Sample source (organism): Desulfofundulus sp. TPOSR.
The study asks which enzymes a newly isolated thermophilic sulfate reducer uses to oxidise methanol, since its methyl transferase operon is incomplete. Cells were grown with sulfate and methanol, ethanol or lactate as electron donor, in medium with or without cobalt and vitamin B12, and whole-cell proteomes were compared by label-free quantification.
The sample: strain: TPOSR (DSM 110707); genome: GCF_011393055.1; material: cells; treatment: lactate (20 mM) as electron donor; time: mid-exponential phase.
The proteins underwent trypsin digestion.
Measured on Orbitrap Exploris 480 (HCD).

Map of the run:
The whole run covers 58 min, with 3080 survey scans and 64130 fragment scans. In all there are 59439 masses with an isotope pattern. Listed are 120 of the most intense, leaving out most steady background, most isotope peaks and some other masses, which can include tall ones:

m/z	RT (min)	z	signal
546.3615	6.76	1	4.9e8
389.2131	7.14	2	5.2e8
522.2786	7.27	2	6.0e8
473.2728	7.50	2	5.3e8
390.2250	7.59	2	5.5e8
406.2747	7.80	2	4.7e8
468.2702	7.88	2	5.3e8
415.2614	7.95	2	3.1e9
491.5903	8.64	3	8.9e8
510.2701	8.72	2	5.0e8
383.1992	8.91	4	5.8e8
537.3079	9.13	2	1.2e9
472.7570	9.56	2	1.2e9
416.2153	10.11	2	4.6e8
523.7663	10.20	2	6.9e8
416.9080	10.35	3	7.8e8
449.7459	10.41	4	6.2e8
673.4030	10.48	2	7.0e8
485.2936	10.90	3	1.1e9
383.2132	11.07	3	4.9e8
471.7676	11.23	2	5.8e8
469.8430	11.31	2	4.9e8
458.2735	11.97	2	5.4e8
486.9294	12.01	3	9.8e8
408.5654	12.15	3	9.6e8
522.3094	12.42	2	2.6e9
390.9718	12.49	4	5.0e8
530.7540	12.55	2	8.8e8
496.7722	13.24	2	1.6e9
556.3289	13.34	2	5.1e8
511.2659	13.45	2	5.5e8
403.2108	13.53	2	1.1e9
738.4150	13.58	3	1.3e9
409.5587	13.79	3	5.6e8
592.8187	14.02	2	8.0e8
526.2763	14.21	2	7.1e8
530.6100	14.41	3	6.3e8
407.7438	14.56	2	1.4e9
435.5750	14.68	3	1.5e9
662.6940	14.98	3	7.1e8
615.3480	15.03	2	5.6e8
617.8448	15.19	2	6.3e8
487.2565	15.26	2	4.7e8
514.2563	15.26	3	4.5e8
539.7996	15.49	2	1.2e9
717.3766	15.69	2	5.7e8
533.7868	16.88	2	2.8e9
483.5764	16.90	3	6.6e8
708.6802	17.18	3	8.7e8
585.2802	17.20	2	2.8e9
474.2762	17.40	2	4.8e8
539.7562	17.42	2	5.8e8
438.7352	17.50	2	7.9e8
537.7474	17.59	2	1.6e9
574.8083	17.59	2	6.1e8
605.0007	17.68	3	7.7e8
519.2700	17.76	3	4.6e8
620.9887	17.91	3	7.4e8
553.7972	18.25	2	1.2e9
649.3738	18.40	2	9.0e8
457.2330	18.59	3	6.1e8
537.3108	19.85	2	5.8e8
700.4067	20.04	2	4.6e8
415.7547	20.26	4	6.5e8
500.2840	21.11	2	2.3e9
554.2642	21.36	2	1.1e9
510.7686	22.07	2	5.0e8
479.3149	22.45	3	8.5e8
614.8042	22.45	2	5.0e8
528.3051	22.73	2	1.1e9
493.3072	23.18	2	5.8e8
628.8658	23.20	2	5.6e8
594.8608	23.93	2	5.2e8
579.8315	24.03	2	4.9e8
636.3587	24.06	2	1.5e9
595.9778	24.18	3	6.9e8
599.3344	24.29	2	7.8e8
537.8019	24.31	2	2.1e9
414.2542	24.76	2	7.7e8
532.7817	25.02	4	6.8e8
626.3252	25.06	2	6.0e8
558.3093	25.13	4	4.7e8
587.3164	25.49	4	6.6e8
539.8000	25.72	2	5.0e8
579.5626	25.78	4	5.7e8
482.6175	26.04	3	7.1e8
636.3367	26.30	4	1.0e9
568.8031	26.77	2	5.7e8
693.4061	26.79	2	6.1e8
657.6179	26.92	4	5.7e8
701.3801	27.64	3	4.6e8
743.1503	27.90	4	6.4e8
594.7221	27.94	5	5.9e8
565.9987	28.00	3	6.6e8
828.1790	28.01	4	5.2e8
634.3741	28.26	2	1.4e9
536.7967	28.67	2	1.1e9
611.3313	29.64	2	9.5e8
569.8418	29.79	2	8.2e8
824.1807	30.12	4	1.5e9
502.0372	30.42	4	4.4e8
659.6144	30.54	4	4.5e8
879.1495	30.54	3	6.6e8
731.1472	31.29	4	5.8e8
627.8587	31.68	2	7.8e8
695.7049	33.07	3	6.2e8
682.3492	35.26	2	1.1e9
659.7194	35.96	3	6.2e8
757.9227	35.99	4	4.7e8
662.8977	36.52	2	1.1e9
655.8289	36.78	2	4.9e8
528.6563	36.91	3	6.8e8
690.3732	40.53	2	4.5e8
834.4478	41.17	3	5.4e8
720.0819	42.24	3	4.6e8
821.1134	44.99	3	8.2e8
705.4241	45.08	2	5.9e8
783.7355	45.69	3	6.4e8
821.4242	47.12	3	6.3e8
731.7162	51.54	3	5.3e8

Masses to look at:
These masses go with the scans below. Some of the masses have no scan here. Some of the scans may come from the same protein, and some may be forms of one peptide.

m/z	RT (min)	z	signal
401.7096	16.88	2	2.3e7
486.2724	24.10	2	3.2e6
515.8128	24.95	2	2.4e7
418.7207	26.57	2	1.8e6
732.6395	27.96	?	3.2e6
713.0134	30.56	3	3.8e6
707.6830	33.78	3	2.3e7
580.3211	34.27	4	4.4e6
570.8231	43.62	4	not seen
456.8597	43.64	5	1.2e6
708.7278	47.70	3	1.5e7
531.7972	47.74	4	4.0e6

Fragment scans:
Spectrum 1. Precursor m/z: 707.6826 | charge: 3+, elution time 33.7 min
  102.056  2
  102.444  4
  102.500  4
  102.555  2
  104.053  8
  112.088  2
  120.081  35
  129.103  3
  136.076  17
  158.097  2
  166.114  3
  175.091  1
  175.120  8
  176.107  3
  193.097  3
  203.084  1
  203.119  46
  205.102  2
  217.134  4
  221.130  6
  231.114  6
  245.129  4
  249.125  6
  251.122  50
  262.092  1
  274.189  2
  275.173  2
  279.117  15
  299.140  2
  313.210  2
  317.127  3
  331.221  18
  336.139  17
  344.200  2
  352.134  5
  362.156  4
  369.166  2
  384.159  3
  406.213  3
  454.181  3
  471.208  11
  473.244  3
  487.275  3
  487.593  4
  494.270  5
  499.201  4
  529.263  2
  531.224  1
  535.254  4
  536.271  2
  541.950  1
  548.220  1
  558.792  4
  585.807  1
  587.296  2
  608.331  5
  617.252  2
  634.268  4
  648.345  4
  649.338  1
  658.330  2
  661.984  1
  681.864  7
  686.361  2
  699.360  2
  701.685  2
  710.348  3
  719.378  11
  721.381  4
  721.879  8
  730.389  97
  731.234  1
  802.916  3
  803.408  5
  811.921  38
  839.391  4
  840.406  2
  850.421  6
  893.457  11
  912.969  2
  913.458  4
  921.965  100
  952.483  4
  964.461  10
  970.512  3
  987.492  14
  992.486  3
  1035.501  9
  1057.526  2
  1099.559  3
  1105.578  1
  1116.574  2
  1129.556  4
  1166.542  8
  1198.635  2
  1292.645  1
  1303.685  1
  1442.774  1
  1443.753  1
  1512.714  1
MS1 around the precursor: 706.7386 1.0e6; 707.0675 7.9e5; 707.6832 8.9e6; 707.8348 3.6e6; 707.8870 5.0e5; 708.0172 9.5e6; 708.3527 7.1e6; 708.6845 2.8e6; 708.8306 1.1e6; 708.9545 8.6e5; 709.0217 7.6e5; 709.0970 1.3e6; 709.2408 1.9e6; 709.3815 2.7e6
Call: FMGYYPFVEGQVVTGDRR (very strong, 99%)
Protein: Riboflavin biosynthesis protein (SAMN02745219_00311, A0A1M6B508, Desulfofundulus thermosubterraneus)
Explained peaks: 102.056 -> Imm-E; 104.053 -> Imm-M; 112.088 -> Imm-R-NH3; 120.081 -> Imm-F; 136.076 -> Imm-Y; 166.114 -> y2++; 175.120 -> y1; 217.134 -> int(PF-CO); 245.129 -> int(PF); 251.122 -> a2; 279.117 -> b2; 313.210 -> y2-H2O; 331.221 -> y2; 336.139 -> b3; 344.200 -> int(PFV); 352.134 -> int(MGY); 384.159 -> int(GYY); 471.208 -> a4; 473.244 -> int(PFVE); 494.270 -> y9++; 499.201 -> b4; 558.792 -> y10++; 587.296 -> y5-NH3; 608.331 -> y11++; 681.864 -> y12++; 686.361 -> y6-NH3; 701.685 -> precursor-H2O+++; 721.381 -> y13-H2O++; 721.879 -> y13-NH3++; 730.389 -> y13++; 802.916 -> y14-H2O++; 803.408 -> y14-NH3++; 811.921 -> y14++; 893.457 -> y15++; 912.969 -> y16-H2O++; 913.458 -> y16-NH3++; 921.965 -> y16++; 970.512 -> y9-NH3; 987.492 -> y17++; 1099.559 -> y10-NH3; 1116.574 -> y10; 1198.635 -> y11-NH3
Probable co-eluting peptide: FTMANMAIEMGAK (2+, m/z 707.83): 249.125 -> b2; 275.173 -> y3; 406.213 -> y4; 535.254 -> y5; 648.345 -> y6; 719.378 -> y7; 850.421 -> y8; 964.461 -> y9; 1035.501 -> y10; 1166.542 -> y11

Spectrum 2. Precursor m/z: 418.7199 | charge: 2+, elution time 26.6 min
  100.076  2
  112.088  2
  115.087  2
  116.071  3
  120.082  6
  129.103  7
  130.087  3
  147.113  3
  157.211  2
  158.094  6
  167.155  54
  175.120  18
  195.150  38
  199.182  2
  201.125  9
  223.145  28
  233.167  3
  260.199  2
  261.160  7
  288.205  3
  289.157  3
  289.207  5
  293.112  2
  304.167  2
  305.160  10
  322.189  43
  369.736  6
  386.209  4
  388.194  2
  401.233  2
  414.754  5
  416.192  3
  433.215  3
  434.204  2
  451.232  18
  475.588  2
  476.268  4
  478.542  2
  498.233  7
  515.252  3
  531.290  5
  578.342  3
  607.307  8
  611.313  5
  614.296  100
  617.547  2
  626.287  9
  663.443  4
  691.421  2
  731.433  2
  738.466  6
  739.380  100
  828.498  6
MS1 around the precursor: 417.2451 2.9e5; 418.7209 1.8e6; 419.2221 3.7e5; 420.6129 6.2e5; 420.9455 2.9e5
Call: unknown

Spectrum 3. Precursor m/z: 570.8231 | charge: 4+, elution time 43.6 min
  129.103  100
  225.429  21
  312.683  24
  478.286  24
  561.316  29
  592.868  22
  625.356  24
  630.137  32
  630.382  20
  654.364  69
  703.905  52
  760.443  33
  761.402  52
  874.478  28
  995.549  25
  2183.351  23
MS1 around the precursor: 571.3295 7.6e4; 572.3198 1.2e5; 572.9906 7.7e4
Call: RFASVAELVAQIQKDIHQAR (strong, 90%)
Protein: Riboflavin biosynthesis protein (SAMN02745219_00311, A0A1M6B508, Desulfofundulus thermosubterraneus)
Explained peaks: 312.683 -> y5++; 561.316 -> b5; 654.364 -> y11++; 703.905 -> y12++; 760.443 -> y13++; 761.402 -> b7; 874.478 -> b8; 995.549 -> y8

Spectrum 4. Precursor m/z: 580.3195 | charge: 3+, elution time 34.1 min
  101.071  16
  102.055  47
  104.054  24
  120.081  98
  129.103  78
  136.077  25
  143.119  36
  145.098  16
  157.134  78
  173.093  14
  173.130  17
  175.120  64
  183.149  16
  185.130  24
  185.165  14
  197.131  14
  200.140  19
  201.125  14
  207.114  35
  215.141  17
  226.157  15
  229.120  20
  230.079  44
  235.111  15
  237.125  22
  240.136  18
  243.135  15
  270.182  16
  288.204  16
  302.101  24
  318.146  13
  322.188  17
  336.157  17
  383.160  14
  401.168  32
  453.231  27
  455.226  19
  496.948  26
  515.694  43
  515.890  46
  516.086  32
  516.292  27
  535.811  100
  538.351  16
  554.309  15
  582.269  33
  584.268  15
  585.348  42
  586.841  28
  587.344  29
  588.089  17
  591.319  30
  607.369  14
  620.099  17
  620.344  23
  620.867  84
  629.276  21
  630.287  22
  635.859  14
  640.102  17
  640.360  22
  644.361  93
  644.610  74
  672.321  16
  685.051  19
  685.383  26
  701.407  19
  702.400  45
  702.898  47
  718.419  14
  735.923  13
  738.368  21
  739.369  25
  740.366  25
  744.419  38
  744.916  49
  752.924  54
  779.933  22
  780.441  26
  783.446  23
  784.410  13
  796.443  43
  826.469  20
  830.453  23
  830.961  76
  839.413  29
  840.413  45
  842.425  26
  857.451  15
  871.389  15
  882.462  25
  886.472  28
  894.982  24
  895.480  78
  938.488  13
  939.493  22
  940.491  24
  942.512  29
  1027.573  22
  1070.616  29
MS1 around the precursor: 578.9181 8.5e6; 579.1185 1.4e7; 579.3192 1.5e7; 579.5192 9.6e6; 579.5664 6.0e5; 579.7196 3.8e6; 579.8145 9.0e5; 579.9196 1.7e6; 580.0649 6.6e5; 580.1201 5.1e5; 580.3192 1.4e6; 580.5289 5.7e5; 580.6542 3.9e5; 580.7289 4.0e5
Call: FSTYAVPMIVGEIRR (strong, 95%)
Protein: RNA polymerase sigma factor (SAMN02745219_01978, A0A1M6HDQ1, Desulfofundulus thermosubterraneus)
Explained peaks: 102.055 -> Imm-E; 104.054 -> Imm-M; 120.081 -> Imm-F; 136.077 -> Imm-Y; 175.120 -> y1; 207.114 -> a2; 235.111 -> b2; 270.182 -> int(IVG); 318.146 -> b3-H2O; 336.157 -> b3; 535.811 -> y9++; 585.348 -> y10++; 620.867 -> y11++; 702.400 -> y12++; 702.898 -> y12++ 13C; 752.924 -> y13++; 796.443 -> y14++; 1070.616 -> y9

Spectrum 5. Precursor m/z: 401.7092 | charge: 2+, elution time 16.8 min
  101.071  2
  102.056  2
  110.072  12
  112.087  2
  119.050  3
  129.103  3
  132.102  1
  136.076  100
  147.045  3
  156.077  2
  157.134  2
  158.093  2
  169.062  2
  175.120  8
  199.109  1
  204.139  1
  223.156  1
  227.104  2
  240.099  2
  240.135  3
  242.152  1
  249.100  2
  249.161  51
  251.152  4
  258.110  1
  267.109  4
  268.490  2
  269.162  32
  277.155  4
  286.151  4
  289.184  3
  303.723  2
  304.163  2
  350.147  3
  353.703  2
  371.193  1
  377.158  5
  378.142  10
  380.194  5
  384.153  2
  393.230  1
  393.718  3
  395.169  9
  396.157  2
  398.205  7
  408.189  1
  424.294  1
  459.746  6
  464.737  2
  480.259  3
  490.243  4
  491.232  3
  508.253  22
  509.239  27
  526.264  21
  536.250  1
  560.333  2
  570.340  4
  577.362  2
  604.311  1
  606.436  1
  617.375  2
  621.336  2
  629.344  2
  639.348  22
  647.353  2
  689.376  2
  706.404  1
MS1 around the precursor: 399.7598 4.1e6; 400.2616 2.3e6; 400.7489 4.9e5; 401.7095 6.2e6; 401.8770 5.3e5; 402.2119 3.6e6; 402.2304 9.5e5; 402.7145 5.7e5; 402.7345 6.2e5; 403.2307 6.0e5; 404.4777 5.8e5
Call: not identified

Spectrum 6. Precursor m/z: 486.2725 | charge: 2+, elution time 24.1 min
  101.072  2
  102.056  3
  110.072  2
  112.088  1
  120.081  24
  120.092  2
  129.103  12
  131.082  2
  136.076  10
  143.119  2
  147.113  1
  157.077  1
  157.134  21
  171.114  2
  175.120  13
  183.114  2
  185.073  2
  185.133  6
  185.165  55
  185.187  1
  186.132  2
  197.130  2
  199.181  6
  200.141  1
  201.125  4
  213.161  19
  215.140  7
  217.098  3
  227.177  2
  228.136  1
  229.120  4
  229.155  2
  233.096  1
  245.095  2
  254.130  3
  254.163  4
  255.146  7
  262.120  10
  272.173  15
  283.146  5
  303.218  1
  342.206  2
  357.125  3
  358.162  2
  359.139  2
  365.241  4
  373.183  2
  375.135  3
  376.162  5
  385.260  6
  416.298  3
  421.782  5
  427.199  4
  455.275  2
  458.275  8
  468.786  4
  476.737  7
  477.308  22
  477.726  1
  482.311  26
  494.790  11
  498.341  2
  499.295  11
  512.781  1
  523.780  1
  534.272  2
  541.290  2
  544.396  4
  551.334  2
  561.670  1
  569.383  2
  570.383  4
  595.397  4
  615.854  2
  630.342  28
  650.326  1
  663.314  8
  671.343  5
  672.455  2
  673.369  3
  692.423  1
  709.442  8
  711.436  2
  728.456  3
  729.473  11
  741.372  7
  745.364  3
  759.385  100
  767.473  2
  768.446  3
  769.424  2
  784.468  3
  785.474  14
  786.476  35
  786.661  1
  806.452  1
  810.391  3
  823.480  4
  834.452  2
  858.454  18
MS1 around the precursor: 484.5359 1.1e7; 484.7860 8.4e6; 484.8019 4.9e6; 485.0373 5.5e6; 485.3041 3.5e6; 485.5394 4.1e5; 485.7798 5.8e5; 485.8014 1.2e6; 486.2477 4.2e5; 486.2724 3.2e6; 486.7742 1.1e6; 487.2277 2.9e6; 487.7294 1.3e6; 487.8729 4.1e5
Call: LVEMNLPR (very strong, 99%)
Protein: RNA polymerase sigma factor (SAMN02745219_01978, A0A1M6HDQ1, Desulfofundulus thermosubterraneus)
Explained peaks: 102.056 -> Imm-E; 112.088 -> Imm-R-NH3; 175.120 -> y1; 185.165 -> a2; 200.141 -> int(NL-CO); 201.125 -> int(VE-CO); 213.161 -> b2; 228.136 -> int(NL); 229.120 -> int(VE); 254.163 -> y2-H2O; 255.146 -> y2-NH3; 272.173 -> y2; 342.206 -> b3; 357.125 -> int(EMN-H2O); 375.135 -> int(EMN); 385.260 -> y3; 630.342 -> y5; 741.372 -> y6-H2O; 759.385 -> y6; 858.454 -> y7

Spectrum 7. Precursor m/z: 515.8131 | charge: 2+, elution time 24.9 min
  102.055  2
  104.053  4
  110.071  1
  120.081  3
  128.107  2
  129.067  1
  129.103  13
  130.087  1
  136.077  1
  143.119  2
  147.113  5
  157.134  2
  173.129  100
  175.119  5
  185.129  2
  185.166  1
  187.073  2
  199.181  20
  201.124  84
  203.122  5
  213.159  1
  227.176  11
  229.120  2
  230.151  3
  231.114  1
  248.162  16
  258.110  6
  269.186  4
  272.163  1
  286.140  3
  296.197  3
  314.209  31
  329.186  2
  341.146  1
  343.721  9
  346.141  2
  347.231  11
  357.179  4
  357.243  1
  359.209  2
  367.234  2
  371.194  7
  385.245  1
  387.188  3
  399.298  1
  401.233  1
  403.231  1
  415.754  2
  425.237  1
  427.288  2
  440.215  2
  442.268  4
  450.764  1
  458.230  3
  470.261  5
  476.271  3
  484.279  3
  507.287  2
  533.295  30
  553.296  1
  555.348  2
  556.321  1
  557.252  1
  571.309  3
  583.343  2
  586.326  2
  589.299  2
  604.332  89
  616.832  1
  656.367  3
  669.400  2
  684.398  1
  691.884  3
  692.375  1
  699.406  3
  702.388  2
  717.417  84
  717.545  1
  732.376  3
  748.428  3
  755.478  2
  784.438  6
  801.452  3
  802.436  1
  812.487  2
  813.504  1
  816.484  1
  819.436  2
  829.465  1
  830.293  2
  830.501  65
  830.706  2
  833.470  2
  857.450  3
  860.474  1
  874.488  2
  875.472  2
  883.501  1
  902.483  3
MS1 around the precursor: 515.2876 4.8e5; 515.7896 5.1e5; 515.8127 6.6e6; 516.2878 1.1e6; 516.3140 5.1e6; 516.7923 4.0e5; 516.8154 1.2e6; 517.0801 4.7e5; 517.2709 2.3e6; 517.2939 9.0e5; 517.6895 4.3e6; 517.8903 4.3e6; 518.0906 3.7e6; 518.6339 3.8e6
Call: SLLLAGEVTK (very strong, 99%)
Protein: Riboflavin biosynthesis protein (SAMN02745219_00311, A0A1M6B508, Desulfofundulus thermosubterraneus)
Explained peaks: 102.055 -> Imm-E; 129.067 -> int(AG); 129.103 -> y1-H2O; 130.087 -> y1-NH3; 147.113 -> y1; 157.134 -> int(LA-CO); 173.129 -> a2; 185.129 -> int(LA); 187.073 -> int(GE); 199.181 -> int(LL-CO); 201.124 -> b2; 227.176 -> int(LL); 229.120 -> int(EV); 230.151 -> y2-H2O; 248.162 -> y2; 258.110 -> int(AGE); 286.140 -> int(GEV); 296.197 -> b3-H2O; 314.209 -> b3; 347.231 -> y3; 357.179 -> int(AGEV); 359.209 -> y7++; 371.194 -> int(LAGE); 387.188 -> int(GEVT); 399.298 -> a4; 415.754 -> y8++; 427.288 -> b4; 476.271 -> y4; 533.295 -> y5; 555.348 -> b6; 586.326 -> y6-H2O; 604.332 -> y6; 684.398 -> b7; 699.406 -> y7-H2O; 717.417 -> y7; 812.487 -> y8-H2O; 830.501 -> y8

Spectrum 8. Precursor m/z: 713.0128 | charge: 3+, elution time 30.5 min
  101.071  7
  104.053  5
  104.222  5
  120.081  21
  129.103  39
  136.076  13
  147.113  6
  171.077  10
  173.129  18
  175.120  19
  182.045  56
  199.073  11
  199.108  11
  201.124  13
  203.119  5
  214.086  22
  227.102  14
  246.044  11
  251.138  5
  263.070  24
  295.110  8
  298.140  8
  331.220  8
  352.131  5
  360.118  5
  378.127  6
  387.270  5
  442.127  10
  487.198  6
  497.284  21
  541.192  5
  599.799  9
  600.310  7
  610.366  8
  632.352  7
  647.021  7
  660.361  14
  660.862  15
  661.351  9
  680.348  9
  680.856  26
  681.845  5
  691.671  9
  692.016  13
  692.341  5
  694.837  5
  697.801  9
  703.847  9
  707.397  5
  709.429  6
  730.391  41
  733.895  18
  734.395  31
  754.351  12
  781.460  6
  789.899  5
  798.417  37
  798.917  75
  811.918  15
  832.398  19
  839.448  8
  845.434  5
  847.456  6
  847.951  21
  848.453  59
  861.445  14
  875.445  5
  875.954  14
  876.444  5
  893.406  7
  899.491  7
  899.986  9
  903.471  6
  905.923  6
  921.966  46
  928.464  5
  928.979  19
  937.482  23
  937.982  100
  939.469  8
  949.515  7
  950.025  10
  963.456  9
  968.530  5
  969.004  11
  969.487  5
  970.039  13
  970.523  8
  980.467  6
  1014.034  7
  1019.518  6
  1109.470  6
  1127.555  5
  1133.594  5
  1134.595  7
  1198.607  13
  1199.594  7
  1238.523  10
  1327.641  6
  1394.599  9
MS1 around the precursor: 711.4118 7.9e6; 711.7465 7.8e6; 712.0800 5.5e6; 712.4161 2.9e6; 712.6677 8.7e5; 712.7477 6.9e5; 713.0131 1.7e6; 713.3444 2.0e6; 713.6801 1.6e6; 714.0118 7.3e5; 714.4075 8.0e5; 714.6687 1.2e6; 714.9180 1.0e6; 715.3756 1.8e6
Against scan 1, the neutral mass is about 15.99 Da heavier. Shared peaks include that scan's y1, y2, y13++, y14++ and y16++. Moved by the same mass: scan 1's b2 to 295.110, b3 to 352.131.
Call: FM(+15.99)GYYPFVEGQVVTGDRR (strong, 90%)
Protein: Riboflavin biosynthesis protein (SAMN02745219_00311, A0A1M6B508, Desulfofundulus thermosubterraneus)
Explained peaks: 101.071 -> Imm-Q; 104.053 -> Imm-M; 120.081 -> Imm-F; 136.076 -> Imm-Y; 175.120 -> y1; 295.110 -> b2; 331.220 -> y2; 352.131 -> b3; 730.391 -> y13++; 811.918 -> y14++; 921.966 -> y16++; 970.523 -> y9-NH3; 1198.607 -> y11-NH3

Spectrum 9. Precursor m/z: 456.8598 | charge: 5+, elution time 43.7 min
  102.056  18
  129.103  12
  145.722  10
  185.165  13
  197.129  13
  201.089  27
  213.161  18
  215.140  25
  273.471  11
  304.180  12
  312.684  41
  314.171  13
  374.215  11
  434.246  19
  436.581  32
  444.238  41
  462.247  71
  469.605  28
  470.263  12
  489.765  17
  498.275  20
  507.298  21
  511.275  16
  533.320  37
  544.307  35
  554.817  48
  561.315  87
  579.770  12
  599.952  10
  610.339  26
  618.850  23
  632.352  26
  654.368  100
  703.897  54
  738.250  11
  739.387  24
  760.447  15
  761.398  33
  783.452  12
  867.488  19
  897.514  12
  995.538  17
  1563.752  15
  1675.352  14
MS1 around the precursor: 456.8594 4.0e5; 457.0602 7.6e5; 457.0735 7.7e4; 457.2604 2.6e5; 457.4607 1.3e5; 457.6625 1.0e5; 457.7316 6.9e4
The same neutral mass as scan 3, in a different charge state and at about the same time. Recurring here: scan 3's b5, b7, y5++, y8, y11++, y12++ and y13++.
Call: RFASVAELVAQIQKDIHQAR (very strong, 99%)
Protein: Riboflavin biosynthesis protein (SAMN02745219_00311, A0A1M6B508, Desulfofundulus thermosubterraneus)
Explained peaks: 102.056 -> Imm-E; 185.165 -> int(LV-CO); 201.089 -> int(AE); 213.161 -> int(LV); 304.180 -> b2; 312.684 -> y5++; 314.171 -> int(AEL); 374.215 -> y3; 434.246 -> y7++; 436.581 -> y11+++; 444.238 -> b4-H2O; 462.247 -> b4; 469.605 -> y12+++; 489.765 -> y8-NH3++; 498.275 -> y8++; 507.298 -> y13+++; 511.275 -> y4; 533.320 -> a5; 554.817 -> y9++; 561.315 -> b5; 610.339 -> y10-NH3++; 618.850 -> y10++; 632.352 -> b6; 654.368 -> y11++; 703.897 -> y12++; 739.387 -> y6; 760.447 -> y13++; 761.398 -> b7; 867.488 -> y7; 995.538 -> y8

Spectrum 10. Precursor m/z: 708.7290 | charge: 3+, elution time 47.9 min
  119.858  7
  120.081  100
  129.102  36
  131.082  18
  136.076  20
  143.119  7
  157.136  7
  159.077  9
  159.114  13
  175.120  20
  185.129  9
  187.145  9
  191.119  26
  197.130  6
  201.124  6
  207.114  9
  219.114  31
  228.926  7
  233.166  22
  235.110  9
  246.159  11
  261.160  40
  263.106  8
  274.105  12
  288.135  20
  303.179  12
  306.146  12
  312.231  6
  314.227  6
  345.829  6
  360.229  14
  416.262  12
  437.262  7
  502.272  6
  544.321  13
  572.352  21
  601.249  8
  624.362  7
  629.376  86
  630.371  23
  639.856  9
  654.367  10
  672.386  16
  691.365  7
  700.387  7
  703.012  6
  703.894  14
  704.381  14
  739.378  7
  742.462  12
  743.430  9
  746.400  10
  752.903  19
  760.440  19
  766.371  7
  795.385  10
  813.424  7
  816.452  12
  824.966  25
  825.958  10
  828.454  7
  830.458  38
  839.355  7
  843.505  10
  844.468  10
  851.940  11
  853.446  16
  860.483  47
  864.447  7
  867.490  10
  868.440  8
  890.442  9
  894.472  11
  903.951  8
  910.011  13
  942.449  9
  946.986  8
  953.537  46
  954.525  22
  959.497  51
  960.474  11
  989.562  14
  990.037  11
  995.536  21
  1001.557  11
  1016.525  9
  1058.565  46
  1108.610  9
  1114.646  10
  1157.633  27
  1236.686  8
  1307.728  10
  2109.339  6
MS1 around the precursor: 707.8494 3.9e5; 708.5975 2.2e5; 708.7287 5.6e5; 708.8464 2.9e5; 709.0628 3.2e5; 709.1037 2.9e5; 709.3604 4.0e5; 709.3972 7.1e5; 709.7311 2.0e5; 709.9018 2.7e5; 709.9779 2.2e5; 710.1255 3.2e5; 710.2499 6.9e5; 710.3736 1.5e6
Compared with scan 9, this peptide measures about 156.10 Da lighter. Recurring here: scan 9's y6, y7, y8, y11++, y12++ and y13++. Moved by the same mass: that scan's b4 to 306.146 (b3 here).
Call: FASVAELVAQIQKDIHQAR (very strong, 99%)
Protein: Riboflavin biosynthesis protein (SAMN02745219_00311, A0A1M6B508, Desulfofundulus thermosubterraneus)
Explained peaks: 120.081 -> Imm-F; 175.120 -> y1; 191.119 -> a2; 219.114 -> b2; 246.159 -> y2; 288.135 -> b3-H2O; 306.146 -> b3; 624.362 -> y5; 654.367 -> y11++; 703.894 -> y12++; 739.378 -> y6; 760.440 -> y13++; 816.452 -> y14-NH3++; 824.966 -> y14++; 860.483 -> y15++; 867.490 -> y7; 910.011 -> y16++; 953.537 -> y17++; 995.536 -> y8; 1016.525 -> b10; 1108.610 -> y9; 1236.686 -> y10; 1307.728 -> y11

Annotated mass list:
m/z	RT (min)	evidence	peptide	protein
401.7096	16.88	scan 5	unlabelled	-
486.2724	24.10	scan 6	LVEMNLPR	RNA polymerase sigma factor (A0A1M6HDQ1)
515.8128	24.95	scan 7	SLLLAGEVTK	Riboflavin biosynthesis protein (A0A1M6B508)
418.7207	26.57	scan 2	unlabelled	-
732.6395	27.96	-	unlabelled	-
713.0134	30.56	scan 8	FM(+15.99)GYYPFVEGQVVTGDRR	Riboflavin biosynthesis protein (A0A1M6B508)
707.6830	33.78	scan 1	FMGYYPFVEGQVVTGDRR	Riboflavin biosynthesis protein (A0A1M6B508)
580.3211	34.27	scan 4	FSTYAVPMIVGEIRR	RNA polymerase sigma factor (A0A1M6HDQ1)
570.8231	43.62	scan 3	RFASVAELVAQIQKDIHQAR	Riboflavin biosynthesis protein (A0A1M6B508)
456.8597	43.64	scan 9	RFASVAELVAQIQKDIHQAR	Riboflavin biosynthesis protein (A0A1M6B508)
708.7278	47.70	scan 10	FASVAELVAQIQKDIHQAR	Riboflavin biosynthesis protein (A0A1M6B508)
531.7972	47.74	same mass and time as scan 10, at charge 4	FASVAELVAQIQKDIHQAR	Riboflavin biosynthesis protein (A0A1M6B508)

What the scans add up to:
- Scans 1, 3, 7, 8, 9 and 10: 4 peptides of Riboflavin biosynthesis protein (SAMN02745219_00311, A0A1M6B508, Desulfofundulus thermosubterraneus). These scans cover residues 170-179, 183-200 and 286-305 of its 318 residues.
- Scans 4 and 6: 2 peptides of RNA polymerase sigma factor (SAMN02745219_01978, A0A1M6HDQ1, Desulfofundulus thermosubterraneus). These scans cover residues 5-12 and 87-101 of its 260 residues.